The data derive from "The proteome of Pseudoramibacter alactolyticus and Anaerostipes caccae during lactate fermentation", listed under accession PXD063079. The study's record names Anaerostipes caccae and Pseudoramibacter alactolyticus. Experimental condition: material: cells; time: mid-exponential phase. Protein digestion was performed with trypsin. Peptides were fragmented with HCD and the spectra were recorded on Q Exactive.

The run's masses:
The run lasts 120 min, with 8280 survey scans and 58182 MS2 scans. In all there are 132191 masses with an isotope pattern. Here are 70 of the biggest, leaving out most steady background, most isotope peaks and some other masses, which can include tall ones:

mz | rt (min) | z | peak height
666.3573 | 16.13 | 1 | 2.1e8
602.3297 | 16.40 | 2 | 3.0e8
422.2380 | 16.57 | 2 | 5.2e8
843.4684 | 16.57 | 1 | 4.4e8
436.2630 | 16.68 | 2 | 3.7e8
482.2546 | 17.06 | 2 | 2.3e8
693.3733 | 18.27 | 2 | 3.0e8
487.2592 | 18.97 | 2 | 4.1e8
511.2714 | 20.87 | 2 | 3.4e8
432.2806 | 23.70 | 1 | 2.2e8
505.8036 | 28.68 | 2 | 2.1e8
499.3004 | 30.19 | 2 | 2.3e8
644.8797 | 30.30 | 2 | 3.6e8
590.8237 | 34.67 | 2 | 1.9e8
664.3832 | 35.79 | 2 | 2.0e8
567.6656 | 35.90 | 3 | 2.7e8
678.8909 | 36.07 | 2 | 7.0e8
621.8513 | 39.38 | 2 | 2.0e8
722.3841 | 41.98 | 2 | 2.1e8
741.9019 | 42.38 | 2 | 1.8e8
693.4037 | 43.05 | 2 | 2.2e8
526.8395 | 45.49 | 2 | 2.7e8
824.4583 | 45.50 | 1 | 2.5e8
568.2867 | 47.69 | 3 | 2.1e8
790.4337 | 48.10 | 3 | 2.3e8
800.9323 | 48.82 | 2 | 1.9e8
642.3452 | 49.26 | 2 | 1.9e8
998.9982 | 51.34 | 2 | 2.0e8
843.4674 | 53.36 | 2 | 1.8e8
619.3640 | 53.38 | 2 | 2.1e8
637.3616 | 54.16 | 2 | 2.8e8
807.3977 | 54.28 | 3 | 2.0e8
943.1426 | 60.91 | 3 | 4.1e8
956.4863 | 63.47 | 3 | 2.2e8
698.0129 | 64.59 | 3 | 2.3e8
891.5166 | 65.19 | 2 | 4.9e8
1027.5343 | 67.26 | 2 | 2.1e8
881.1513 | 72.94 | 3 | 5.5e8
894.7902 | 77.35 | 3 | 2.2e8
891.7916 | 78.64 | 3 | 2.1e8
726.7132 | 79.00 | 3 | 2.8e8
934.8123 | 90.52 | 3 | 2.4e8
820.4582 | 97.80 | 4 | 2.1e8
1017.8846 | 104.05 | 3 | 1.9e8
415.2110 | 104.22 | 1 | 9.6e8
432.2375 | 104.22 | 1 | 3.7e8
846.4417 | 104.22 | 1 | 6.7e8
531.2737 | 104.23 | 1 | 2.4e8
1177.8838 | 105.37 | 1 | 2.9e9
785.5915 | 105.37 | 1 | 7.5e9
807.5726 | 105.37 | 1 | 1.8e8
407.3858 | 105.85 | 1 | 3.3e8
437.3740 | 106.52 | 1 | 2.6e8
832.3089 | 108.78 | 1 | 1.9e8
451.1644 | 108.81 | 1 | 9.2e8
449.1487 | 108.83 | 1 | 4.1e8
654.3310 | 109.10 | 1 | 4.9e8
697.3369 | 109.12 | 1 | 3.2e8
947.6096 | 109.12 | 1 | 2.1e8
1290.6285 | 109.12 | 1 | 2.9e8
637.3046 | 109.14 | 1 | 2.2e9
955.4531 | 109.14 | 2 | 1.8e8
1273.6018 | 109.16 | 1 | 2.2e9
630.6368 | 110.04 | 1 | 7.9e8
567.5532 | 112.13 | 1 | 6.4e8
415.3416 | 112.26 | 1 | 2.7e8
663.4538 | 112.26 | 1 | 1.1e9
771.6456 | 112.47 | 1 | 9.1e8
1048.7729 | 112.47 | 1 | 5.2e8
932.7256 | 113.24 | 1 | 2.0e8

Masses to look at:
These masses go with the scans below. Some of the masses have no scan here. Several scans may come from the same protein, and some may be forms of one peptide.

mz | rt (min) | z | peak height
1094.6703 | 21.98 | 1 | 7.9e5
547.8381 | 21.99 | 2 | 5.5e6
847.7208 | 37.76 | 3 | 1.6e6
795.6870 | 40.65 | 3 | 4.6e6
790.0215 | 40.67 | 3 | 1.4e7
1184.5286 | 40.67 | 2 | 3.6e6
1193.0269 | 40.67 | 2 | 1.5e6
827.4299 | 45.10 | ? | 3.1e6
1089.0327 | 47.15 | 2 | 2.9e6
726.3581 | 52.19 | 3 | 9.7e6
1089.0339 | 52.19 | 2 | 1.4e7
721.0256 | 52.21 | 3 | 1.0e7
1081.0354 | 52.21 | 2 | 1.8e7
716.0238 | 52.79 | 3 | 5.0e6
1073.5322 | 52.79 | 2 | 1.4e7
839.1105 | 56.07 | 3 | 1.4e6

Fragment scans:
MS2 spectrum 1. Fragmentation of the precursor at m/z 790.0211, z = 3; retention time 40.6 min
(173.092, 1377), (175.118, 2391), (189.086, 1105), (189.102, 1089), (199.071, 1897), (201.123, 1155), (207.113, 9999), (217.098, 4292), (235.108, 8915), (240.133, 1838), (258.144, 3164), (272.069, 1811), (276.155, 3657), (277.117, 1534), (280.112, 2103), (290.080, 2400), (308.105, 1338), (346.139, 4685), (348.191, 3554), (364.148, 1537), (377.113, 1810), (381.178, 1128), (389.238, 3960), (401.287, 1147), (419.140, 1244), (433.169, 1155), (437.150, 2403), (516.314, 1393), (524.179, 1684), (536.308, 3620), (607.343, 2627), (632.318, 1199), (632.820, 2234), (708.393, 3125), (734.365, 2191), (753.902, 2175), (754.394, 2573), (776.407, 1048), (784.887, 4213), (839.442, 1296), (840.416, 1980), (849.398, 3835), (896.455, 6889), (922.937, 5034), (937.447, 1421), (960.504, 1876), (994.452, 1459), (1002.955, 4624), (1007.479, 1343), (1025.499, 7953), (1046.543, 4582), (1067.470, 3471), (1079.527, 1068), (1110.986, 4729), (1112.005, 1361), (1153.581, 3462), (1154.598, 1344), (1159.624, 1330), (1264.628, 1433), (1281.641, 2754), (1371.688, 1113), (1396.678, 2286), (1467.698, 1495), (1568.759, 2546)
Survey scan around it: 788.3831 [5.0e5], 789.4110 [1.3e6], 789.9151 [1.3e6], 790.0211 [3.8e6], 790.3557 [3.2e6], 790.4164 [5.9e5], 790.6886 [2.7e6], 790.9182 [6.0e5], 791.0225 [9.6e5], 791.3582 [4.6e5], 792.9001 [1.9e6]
Candidate: FSEC(+57.02)FETADQKEGMTAFLEK [99%]
From: short-chain-enoyl-CoA hydratase (crt, E6MHW1)
Fragment assignments: 276.155 = y2, 389.238 = y3, 536.308 = y4, 607.343 = y5, 708.393 = y6, 839.442 = y7, 896.455 = y8, 1025.499 = y9, 1153.581 = y10, 1281.641 = y11, 1396.678 = y12, 1467.698 = y13, 734.365 = y13 2+, 1568.759 = y14, 784.887 = y14 2+, 849.398 = y15 2+, 922.937 = y16 2+, 1002.955 = y17 2+, 1067.470 = y18 2+, 1110.986 = y19 2+, 235.108 = b2, 364.148 = b3, 524.179 = b4, 258.144 = y2-H2O, 1007.479 = y9-H2O, 1264.628 = y11-NH3, 632.318 = y11-H2O 2+, 632.820 = y11-NH3 2+, 840.416 = y15-H2O 2+, 994.452 = y17-NH3 2+, 217.098 = b2-H2O, 346.139 = b3-H2O, 207.113 = a2, 173.092 = int(TA), 272.069 = int(EC(+57.02)-H2O), 277.117 = int(FE), 280.112 = int(C(+57.02)F-CO), 290.080 = int(EC(+57.02)), 308.105 = int(C(+57.02)F), 377.113 = int(SEC(+57.02)), 419.140 = int(EC(+57.02)F-H2O), 437.150 = int(EC(+57.02)F)

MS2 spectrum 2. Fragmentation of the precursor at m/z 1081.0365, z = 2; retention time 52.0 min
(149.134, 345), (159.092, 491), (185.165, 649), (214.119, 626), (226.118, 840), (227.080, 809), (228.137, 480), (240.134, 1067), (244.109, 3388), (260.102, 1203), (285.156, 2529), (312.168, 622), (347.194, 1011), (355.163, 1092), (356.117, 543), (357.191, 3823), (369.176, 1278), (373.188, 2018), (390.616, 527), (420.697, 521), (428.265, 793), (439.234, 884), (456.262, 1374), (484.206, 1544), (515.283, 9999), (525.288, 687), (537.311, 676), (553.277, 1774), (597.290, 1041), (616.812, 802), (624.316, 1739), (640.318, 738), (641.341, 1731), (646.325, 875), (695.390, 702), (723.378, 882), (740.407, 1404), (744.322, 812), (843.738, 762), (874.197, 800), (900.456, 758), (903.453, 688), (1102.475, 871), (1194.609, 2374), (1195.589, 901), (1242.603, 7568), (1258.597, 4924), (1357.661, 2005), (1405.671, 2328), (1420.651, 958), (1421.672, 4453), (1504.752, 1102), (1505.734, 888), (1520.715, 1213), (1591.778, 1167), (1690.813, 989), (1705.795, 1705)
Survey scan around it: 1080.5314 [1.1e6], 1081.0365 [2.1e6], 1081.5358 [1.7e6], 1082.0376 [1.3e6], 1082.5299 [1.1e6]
Candidate: WGLVNAVYPQEELM(+15.99)PAAEK [98%]
From: short-chain-enoyl-CoA hydratase (crt, E6MHW1)
Fragment assignments: 347.194 = y3, 515.283 = y5, 1258.597 = y11, 1421.672 = y12, 1520.715 = y13, 1591.778 = y14, 1705.795 = y15, 244.109 = b2, 357.191 = b3, 456.262 = b4, 641.341 = b6, 740.407 = b7, 1194.609 = y11-CH4SO, 1357.661 = y12-CH4SO, 553.277 = b5-NH3, 624.316 = b6-NH3, 723.378 = b7-NH3, 428.265 = a4, 214.119 = int(VN), 226.118 = int(PQ), 240.134 = int(PAA), 285.156 = int(VNA), 355.163 = int(PQE), 369.176 = int(PAAE), 484.206 = int(PQEE), 597.290 = int(PQEEL), 744.322 = int(PQEELM(+15.99)), 159.092 = immonium W

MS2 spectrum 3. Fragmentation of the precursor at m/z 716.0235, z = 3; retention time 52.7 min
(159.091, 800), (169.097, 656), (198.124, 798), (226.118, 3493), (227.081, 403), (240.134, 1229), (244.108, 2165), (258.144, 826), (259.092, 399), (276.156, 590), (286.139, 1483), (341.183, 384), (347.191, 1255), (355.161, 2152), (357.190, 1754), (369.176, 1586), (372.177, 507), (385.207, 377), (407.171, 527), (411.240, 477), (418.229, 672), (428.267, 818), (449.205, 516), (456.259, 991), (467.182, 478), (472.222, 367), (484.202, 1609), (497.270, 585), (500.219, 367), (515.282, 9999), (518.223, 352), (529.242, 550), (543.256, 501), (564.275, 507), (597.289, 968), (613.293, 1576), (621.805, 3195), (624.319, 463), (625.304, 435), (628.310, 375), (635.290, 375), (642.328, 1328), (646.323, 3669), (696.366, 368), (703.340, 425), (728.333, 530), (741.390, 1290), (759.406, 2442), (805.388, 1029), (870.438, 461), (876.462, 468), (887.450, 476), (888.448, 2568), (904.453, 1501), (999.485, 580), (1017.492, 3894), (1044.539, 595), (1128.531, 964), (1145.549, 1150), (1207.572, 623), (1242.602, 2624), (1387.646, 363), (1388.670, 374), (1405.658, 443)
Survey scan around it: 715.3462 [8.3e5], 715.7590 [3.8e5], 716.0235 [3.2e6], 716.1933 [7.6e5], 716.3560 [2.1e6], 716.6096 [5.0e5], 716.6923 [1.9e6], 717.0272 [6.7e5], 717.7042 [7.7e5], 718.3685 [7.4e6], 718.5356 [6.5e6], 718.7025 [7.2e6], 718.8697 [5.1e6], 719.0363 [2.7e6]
Compared with scan 2, the neutral mass is about 15.01 Da lighter. Recurring here: that scan's b2, b3, b4, y3 and y5.
Candidate: WGLVN(+0.98)AVYPQEELMPAAEK [95%]
From: short-chain-enoyl-CoA hydratase (crt, E6MHW1)
Fragment assignments: 276.156 = y2, 347.191 = y3, 418.229 = y4, 515.282 = y5, 258.144 = y5 2+, 646.323 = y6, 759.406 = y7, 888.448 = y8, 1017.492 = y9, 1145.549 = y10, 1242.602 = y11, 621.805 = y11 2+, 1405.658 = y12, 703.340 = y12 2+, 597.289 = y16 3+, 244.108 = b2, 357.190 = b3, 456.259 = b4, 642.328 = b6, 741.390 = b7, 904.453 = b8, 1387.646 = b12, 497.270 = y5-H2O, 628.310 = y6-H2O, 870.438 = y8-H2O, 999.485 = y9-H2O, 1128.531 = y10-NH3, 564.275 = y10-H2O 2+, 613.293 = y11-NH3 2+, 624.319 = b6-H2O, 428.267 = a4, 876.462 = a8, 169.097 = int(PA), 198.124 = int(PQ-CO), 226.118 = int(PQ), 240.134 = int(PAA), 259.092 = int(EE), 286.139 = int(VN(+0.98)A), 355.161 = int(PQE), 369.176 = int(PAAE), 372.177 = int(EEL), 385.207 = int(GLVN(+0.98)), 449.205 = int(N(+0.98)AVY), 484.202 = int(PQEE), 518.223 = int(YPQE), 159.091 = immonium W

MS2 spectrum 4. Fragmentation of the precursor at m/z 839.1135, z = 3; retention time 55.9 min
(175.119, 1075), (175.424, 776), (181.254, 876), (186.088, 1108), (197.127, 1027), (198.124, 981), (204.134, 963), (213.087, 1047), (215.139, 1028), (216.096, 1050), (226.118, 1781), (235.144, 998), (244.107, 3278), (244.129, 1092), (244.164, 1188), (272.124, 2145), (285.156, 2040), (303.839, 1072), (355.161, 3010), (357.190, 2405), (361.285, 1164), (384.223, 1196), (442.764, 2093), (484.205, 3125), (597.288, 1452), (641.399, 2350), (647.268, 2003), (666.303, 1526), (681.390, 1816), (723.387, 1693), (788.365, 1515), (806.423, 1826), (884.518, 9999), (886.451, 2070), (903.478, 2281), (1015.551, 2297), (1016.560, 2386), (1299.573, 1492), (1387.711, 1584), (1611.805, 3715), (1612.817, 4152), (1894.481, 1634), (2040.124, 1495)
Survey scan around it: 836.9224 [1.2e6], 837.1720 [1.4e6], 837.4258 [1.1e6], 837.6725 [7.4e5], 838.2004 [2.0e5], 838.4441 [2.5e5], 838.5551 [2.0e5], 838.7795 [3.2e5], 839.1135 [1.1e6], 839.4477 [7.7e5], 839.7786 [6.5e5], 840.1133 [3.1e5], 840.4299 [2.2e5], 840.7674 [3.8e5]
Candidate: WGLVNAVYPQEELMPAAEKLAGK as its M+1 isotope [90%]
From: short-chain-enoyl-CoA hydratase (crt, E6MHW1)
Fragment assignments: 204.134 = y2, 884.518 = y9, 442.764 = y9 2+, 1015.551 = y10, 806.423 = y15 2+, 244.107 = b2, 357.190 = b3, 903.478 = b8, 723.387 = b7-NH3, 886.451 = b8-NH3, 272.124 = int(AAE), 285.156 = int(VNA), 355.161 = int(PQE), 384.223 = int(GLVN), 484.205 = int(PQEE), 597.288 = int(PQEEL), 1016.560 = y10 iso1

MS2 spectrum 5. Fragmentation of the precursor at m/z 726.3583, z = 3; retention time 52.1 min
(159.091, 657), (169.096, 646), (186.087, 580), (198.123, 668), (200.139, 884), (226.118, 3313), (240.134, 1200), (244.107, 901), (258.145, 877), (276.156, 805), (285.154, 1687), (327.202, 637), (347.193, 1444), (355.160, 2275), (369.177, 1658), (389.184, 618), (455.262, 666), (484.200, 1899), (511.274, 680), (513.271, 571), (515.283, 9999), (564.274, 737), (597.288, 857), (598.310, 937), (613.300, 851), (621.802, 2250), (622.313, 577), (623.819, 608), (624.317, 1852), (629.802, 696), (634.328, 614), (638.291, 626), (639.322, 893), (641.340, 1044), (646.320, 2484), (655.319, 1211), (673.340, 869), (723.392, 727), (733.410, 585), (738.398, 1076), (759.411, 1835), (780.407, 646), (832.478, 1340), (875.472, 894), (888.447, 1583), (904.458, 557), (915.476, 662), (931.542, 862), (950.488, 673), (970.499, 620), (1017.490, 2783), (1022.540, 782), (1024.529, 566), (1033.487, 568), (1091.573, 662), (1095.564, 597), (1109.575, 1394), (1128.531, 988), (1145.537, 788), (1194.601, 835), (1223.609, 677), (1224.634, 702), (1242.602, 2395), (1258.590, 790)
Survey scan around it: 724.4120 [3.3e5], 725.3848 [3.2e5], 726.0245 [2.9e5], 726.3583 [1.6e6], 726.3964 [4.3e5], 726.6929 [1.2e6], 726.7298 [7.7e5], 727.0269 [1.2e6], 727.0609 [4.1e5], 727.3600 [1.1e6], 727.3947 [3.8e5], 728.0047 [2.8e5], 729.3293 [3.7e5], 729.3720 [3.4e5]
Candidate: none found

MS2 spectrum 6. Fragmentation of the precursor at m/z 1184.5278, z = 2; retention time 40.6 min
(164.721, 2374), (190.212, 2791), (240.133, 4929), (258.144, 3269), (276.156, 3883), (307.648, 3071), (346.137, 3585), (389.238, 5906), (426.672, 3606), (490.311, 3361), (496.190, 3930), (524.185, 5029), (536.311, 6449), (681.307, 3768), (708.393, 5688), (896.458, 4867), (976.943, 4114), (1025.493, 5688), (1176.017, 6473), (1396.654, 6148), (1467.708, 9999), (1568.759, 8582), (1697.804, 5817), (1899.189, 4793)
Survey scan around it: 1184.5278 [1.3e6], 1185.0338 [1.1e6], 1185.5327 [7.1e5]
Same neutral mass as scan 1, at another charge and at about the same time. Recurring here: scan 1's y3, y4, y6, y8, y9, y12, y13 and y14.
Candidate: FSEC(+57.02)FETADQKEGMTAFLEK [99%]
From: short-chain-enoyl-CoA hydratase (crt, E6MHW1)
Fragment assignments: 276.156 = y2, 389.238 = y3, 536.311 = y4, 708.393 = y6, 896.458 = y8, 1025.493 = y9, 1396.654 = y12, 1467.708 = y13, 1568.759 = y14, 1697.804 = y15, 524.185 = b4, 258.144 = y2-H2O, 346.137 = b3-H2O, 1176.017 = p-NH3 2+

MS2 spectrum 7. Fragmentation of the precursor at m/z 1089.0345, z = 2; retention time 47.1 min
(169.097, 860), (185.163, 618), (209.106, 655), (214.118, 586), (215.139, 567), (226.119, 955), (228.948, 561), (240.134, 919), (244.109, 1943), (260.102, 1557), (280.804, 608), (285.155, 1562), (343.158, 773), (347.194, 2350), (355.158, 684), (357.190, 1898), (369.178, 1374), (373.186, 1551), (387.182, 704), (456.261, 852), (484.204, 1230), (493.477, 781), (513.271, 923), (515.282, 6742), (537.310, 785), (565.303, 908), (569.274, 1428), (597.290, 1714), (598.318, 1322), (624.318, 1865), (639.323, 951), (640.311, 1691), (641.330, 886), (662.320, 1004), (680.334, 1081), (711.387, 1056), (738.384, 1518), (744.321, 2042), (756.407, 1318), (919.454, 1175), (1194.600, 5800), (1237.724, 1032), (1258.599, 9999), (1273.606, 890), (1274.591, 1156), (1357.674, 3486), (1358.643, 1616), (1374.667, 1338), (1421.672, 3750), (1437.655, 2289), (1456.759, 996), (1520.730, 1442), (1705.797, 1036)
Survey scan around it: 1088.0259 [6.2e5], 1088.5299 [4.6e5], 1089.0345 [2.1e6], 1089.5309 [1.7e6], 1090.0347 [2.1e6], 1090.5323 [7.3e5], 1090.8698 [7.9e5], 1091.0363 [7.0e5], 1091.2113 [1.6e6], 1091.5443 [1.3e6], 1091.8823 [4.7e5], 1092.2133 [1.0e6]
Against scan 2, this peptide measures about 16.00 Da heavier. Shared peaks include scan 2's y3, y5, y11, y12, y13 and y15. Moved by the same mass: scan 2's b2 to 260.102, b3 to 373.186, b7 to 756.407.
Candidate: W(+15.99)GLVNAVYPQEELM(+15.99)PAAEK [65%]; something else [35%]
From: short-chain-enoyl-CoA hydratase (crt, E6MHW1), if the peptide is right
Fragment assignments: 347.194 = y3, 515.282 = y5, 662.320 = y6, 1258.599 = y11, 1421.672 = y12, 1520.730 = y13, 1705.797 = y15, 260.102 = b2, 373.186 = b3, 756.407 = b7, 919.454 = b8, 1273.606 = b11, 598.318 = y6-CH4SO, 1194.600 = y11-CH4SO, 569.274 = b5-NH3, 639.323 = b6-H2O, 640.311 = b6-NH3, 738.384 = b7-H2O, 169.097 = int(PA), 214.118 = int(VN), 226.119 = int(PQ), 240.134 = int(PAA), 285.155 = int(VNA), 355.158 = int(PQE), 369.178 = int(PAAE), 484.204 = int(PQEE), 597.290 = int(PQEEL), 744.321 = int(PQEELM(+15.99))

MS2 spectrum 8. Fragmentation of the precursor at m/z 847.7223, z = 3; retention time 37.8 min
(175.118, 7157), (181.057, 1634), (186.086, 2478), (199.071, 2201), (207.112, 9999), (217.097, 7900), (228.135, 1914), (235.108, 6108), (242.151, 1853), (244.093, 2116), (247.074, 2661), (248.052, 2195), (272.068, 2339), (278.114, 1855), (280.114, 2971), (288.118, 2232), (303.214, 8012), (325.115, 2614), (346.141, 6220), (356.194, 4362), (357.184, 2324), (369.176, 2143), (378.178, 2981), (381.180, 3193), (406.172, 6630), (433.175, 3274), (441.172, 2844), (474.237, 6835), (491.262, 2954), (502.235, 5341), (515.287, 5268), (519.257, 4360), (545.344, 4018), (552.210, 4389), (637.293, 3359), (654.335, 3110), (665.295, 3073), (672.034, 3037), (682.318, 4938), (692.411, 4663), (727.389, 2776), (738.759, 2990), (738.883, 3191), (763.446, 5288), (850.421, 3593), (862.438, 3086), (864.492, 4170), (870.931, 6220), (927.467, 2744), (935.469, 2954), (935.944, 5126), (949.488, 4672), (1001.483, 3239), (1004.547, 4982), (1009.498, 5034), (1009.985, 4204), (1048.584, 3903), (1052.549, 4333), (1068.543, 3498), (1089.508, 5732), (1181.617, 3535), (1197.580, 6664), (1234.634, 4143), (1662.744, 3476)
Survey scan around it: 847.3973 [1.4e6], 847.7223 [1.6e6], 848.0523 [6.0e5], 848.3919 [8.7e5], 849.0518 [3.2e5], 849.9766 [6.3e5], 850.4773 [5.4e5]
Candidate: FSEC(+57.02)FETADQKEGM(+15.99)TAFLEKR as its M+1 isotope [99%]
From: short-chain-enoyl-CoA hydratase (crt, E6MHW1)
Fragment assignments: 175.118 = y1, 303.214 = y2, 545.344 = y4, 692.411 = y5, 763.446 = y6, 864.492 = y7, 1068.543 = y9, 1197.580 = y10, 727.389 = y12 2+, 870.931 = y15 2+, 935.469 = y16 2+, 235.108 = b2, 1004.547 = y9-CH4SO, 654.335 = y11-H2O 2+, 217.097 = b2-H2O, 346.141 = b3-H2O, 207.112 = a2, 288.118 = int(TAD)

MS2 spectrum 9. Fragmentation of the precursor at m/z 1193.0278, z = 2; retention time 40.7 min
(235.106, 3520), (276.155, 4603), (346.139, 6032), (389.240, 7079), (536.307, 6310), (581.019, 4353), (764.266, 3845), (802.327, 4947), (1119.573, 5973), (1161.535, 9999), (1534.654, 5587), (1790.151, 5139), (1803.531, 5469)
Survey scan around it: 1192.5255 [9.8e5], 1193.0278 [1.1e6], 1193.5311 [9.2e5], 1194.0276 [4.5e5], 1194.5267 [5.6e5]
Candidate: FSEC(+57.02)FETADQKEGM(+15.99)TAFLEK as its M+1 isotope [60%]; something else [40%]
From: short-chain-enoyl-CoA hydratase (crt, E6MHW1), if the peptide is right
Fragment assignments: 276.155 = y2, 389.240 = y3, 536.307 = y4, 235.106 = b2, 346.139 = b3-H2O

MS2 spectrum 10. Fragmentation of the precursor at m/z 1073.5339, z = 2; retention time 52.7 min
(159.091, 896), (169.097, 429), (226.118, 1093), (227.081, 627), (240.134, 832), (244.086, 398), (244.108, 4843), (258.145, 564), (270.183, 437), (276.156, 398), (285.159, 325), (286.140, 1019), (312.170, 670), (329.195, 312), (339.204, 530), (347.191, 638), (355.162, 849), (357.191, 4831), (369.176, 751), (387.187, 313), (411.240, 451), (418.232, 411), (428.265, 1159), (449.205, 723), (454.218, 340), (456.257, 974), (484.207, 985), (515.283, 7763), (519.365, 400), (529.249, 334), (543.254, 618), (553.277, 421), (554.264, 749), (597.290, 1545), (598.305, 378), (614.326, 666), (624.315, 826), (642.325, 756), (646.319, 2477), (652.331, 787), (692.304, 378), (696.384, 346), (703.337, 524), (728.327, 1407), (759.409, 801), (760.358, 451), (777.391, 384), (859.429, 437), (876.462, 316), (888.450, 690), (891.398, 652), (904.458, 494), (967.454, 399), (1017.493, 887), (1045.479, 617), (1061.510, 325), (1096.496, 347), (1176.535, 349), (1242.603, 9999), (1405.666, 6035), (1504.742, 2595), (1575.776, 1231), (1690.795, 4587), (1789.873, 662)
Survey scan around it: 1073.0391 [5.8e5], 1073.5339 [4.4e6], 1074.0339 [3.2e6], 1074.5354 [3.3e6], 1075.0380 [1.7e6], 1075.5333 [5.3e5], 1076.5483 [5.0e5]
The same neutral mass as scan 3, in a different charge state and at about the same time. Shared peaks include scan 3's y5, y6, y7, y8, y9, y11, y12 and y12 2+.
Candidate: WGLVN(+0.98)AVYPQEELMPAAEK [99%]
From: short-chain-enoyl-CoA hydratase (crt, E6MHW1)
Fragment assignments: 276.156 = y2, 347.191 = y3, 418.232 = y4, 515.283 = y5, 646.319 = y6, 759.409 = y7, 888.450 = y8, 1017.493 = y9, 1242.603 = y11, 1405.666 = y12, 703.337 = y12 2+, 1504.742 = y13, 1575.776 = y14, 1690.795 = y15, 1789.873 = y16, 244.108 = b2, 357.191 = b3, 456.257 = b4, 642.325 = b6, 904.458 = b8, 258.145 = y2-H2O, 553.277 = b5-H2O, 554.264 = b5-NH3, 624.315 = b6-H2O, 329.195 = a3, 428.265 = a4, 614.326 = a6, 876.462 = a8, 169.097 = int(PA), 226.118 = int(PQ), 240.134 = int(PAA), 270.183 = int(GLV), 286.140 = int(VN(+0.98)A), 355.162 = int(PQE), 369.176 = int(PAAE), 449.205 = int(N(+0.98)AVY), 484.207 = int(PQEE), 597.290 = int(PQEEL), 728.327 = int(PQEELM), 159.091 = immonium W

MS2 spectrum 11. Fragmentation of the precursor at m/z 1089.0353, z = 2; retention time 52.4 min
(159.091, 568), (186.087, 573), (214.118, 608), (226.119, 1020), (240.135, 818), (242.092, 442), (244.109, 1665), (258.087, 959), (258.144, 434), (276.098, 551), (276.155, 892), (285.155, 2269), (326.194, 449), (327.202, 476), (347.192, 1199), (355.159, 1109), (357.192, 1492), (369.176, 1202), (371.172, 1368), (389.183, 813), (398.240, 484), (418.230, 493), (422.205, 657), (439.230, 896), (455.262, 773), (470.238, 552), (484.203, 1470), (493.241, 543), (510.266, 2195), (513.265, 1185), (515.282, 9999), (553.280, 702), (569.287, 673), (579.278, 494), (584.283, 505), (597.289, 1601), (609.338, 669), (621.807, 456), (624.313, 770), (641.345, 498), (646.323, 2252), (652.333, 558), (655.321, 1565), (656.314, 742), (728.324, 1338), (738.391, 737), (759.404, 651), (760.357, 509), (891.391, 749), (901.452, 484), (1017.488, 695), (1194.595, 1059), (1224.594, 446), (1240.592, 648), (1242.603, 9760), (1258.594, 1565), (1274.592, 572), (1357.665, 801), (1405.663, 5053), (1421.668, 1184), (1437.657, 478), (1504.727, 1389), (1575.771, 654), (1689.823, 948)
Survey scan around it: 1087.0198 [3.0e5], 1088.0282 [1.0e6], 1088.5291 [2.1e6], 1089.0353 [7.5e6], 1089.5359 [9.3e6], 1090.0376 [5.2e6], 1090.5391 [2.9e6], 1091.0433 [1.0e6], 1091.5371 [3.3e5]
Compared with scan 10, this peptide measures about 31.00 Da heavier. Recurring here: that scan's y5, y6, y7, y9, y11, y12, y13 and y14.
Candidate: W(+31.99)GLVNAVYPQEELMPAAEK [85%]; something else [15%]
From: short-chain-enoyl-CoA hydratase (crt, E6MHW1)
Fragment assignments: 276.155 = y2, 347.192 = y3, 418.230 = y4, 515.282 = y5, 646.323 = y6, 759.404 = y7, 1017.488 = y9, 1242.603 = y11, 621.807 = y11 2+, 1405.663 = y12, 1504.727 = y13, 1575.771 = y14, 1689.823 = y15, 276.098 = b2, 389.183 = b3, 258.144 = y2-H2O, 1224.594 = y11-H2O, 258.087 = b2-H2O, 371.172 = b3-H2O, 470.238 = b4-H2O, 584.283 = b5-H2O, 655.321 = b6-H2O, 186.087 = int(NA), 214.118 = int(VN), 226.119 = int(PQ), 240.135 = int(PAA), 285.155 = int(VNA), 327.202 = int(LVN), 355.159 = int(PQE), 369.176 = int(PAAE), 398.240 = int(LVNA), 484.203 = int(PQEE), 597.289 = int(PQEEL), 728.324 = int(PQEELM), 159.091 = immonium W

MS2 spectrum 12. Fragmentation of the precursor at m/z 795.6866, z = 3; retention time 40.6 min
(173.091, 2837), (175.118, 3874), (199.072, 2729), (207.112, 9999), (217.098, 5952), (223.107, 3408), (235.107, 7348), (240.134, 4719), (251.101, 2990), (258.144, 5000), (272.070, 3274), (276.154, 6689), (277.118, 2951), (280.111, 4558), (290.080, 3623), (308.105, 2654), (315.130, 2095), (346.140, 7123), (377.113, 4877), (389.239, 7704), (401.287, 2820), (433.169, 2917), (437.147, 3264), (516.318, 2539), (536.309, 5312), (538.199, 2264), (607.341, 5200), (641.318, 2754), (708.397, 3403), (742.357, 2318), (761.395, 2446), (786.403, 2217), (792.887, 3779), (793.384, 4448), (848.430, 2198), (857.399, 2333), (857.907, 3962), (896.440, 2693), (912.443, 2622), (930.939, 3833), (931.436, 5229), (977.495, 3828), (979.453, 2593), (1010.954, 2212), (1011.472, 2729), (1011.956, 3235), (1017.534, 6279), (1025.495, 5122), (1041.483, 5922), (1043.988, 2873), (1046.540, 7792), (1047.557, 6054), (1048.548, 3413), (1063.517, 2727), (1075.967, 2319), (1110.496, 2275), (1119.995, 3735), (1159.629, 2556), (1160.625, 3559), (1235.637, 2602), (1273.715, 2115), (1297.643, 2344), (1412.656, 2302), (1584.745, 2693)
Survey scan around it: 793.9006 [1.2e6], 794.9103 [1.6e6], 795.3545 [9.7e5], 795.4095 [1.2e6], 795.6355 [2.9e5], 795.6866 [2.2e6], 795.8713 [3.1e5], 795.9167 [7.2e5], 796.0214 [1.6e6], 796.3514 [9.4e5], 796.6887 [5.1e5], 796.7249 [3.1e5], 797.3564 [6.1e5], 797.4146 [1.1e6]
Candidate: FSEC(+57.02)FETADQKEGM(+15.99)TAFLEK as its M+1 isotope [99%]
From: short-chain-enoyl-CoA hydratase (crt, E6MHW1)
Fragment assignments: 276.154 = y2, 389.239 = y3, 536.309 = y4, 607.341 = y5, 708.397 = y6, 912.443 = y8, 1041.483 = y9, 1297.643 = y11, 1412.656 = y12, 742.357 = y13 2+, 1584.745 = y14, 792.887 = y14 2+, 857.399 = y15 2+, 930.939 = y16 2+, 1010.954 = y17 2+, 235.107 = b2, 258.144 = y2-H2O, 977.495 = y9-CH4SO, 1110.496 = y19-NH3 2+, 217.098 = b2-H2O, 346.140 = b3-H2O, 207.112 = a2, 315.130 = int(ADQ), 377.113 = int(SEC(+57.02)), 437.147 = int(EC(+57.02)F), 538.199 = int(C(+57.02)FET), 793.384 = y14 2+ iso1, 857.907 = y15 2+ iso1, 931.436 = y16 2+ iso1

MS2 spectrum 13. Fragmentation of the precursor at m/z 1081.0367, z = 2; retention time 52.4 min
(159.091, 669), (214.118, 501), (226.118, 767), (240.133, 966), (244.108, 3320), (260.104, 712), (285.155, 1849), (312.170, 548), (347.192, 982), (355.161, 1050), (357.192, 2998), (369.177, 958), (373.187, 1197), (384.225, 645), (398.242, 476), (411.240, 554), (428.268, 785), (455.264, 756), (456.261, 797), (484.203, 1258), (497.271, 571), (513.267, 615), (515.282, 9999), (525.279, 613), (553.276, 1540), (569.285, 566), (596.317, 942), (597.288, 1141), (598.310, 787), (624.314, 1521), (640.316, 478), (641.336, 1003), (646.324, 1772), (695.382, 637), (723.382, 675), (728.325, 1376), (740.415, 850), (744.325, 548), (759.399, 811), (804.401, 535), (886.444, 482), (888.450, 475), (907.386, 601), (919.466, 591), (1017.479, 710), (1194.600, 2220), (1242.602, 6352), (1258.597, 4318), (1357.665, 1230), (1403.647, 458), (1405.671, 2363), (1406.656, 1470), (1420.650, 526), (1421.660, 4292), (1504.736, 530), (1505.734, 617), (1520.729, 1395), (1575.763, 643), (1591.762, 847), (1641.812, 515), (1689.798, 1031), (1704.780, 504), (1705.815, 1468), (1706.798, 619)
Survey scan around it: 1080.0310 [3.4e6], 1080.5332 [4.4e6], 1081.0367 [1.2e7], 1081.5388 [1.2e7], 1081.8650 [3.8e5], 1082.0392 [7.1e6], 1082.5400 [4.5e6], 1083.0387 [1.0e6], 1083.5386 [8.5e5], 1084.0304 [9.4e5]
Same precursor as scan 2 and at about the same time. A modification may sit on another residue here, which would move the fragments between the two sites. The peaks in common include that scan's b7, y3, y5, y11, y12, y13, y14 and y15.
Candidate: WGLVNAVYP(+15.99)QEELMPAAEK [99%]
From: short-chain-enoyl-CoA hydratase (crt, E6MHW1)
Fragment assignments: 347.192 = y3, 515.282 = y5, 646.324 = y6, 759.399 = y7, 888.450 = y8, 1258.597 = y11, 1421.660 = y12, 1520.729 = y13, 1591.762 = y14, 1705.815 = y15, 244.108 = b2, 357.192 = b3, 456.261 = b4, 641.336 = b6, 740.415 = b7, 497.271 = y5-H2O, 1403.647 = y12-H2O, 553.276 = b5-NH3, 624.314 = b6-NH3, 723.382 = b7-NH3, 886.444 = b8-NH3, 428.268 = a4, 214.118 = int(VN), 240.133 = int(PAA), 285.155 = int(VNA), 369.177 = int(PAAE), 384.225 = int(GLVN), 398.242 = int(LVNA), 744.325 = int(P(+15.99)QEELM), 159.091 = immonium W

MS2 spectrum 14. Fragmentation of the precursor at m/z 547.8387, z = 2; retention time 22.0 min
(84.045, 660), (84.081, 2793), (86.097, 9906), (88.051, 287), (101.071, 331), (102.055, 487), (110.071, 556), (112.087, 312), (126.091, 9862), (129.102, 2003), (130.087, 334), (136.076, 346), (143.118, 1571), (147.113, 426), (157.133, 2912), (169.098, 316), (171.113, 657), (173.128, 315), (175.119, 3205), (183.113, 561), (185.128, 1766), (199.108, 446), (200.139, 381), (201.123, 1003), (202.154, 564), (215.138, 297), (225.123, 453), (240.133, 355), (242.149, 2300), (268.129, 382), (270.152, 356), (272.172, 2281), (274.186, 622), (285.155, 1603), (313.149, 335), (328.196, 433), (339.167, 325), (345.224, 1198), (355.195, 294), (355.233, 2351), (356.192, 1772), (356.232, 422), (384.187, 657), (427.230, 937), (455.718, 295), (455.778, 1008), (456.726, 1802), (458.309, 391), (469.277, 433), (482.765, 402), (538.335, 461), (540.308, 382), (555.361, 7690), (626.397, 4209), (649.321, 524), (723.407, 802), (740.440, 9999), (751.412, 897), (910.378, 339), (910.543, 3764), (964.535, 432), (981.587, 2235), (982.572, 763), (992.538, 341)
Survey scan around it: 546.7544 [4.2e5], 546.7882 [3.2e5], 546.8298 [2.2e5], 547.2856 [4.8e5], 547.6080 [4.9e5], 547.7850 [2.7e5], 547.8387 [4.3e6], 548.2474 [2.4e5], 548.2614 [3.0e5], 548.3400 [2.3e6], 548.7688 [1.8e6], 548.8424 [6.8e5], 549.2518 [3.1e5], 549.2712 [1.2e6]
Candidate: IAK(+42.01)NAPIAVR [99%]
From: short-chain-enoyl-CoA hydratase (crt, E6MHW1)
Fragment assignments: 175.119 = y1, 274.186 = y2, 345.224 = y3, 458.309 = y4, 555.361 = y5, 626.397 = y6, 740.440 = y7, 910.543 = y8, 455.778 = y8 2+, 981.587 = y9, 185.128 = b2, 355.233 = b3, 469.277 = b4, 540.308 = b5, 328.196 = y3-NH3, 538.335 = y5-NH3, 723.407 = y7-NH3, 157.133 = a2, 169.098 = int(AP), 171.113 = int(AV), 242.149 = int(AK(+42.01)), 285.155 = int(K(+42.01)N), 356.192 = int(AK(+42.01)N), 427.230 = int(AK(+42.01)NA), 86.097 = immonium L/I, 112.087 = immonium R-NH3, 126.091 = immonium K(ac)-NH3, 143.118 = immonium K(ac)

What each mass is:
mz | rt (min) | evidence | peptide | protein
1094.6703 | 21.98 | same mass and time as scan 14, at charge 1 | IAK(+42.01)NAPIAVR | crt
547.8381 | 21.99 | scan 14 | IAK(+42.01)NAPIAVR | crt
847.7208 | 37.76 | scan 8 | FSEC(+57.02)FETADQKEGM(+15.99)TAFLEKR as its M+1 isotope | crt
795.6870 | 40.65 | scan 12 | FSEC(+57.02)FETADQKEGM(+15.99)TAFLEK as its M+1 isotope | crt
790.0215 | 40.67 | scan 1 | FSEC(+57.02)FETADQKEGMTAFLEK | crt
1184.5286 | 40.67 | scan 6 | FSEC(+57.02)FETADQKEGMTAFLEK | crt
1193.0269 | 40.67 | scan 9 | FSEC(+57.02)FETADQKEGM(+15.99)TAFLEK as its M+1 isotope (uncertain) | crt, if the peptide is right
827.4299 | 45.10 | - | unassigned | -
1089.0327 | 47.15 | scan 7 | W(+15.99)GLVNAVYPQEELM(+15.99)PAAEK (uncertain) | crt, if the peptide is right
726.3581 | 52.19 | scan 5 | unassigned | -
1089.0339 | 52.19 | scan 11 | W(+31.99)GLVNAVYPQEELMPAAEK | crt
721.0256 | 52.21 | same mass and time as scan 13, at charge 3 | WGLVNAVYP(+15.99)QEELMPAAEK | crt
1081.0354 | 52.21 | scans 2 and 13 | WGLVNAVYP(+15.99)QEELMPAAEK | crt
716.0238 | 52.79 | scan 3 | WGLVN(+0.98)AVYPQEELMPAAEK | crt
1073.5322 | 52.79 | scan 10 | WGLVN(+0.98)AVYPQEELMPAAEK | crt
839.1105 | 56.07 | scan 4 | WGLVNAVYPQEELMPAAEKLAGK as its M+1 isotope | crt

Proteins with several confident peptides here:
- Scans 1, 2, 3, 4, 6, 8, 10, 11, 12, 13 and 14: 5 peptides of short-chain-enoyl-CoA hydratase (crt, E6MHW1). These scans cover residues 173-205 and 230-250 of its 258 residues. Scans 7 and 9 may belong here too.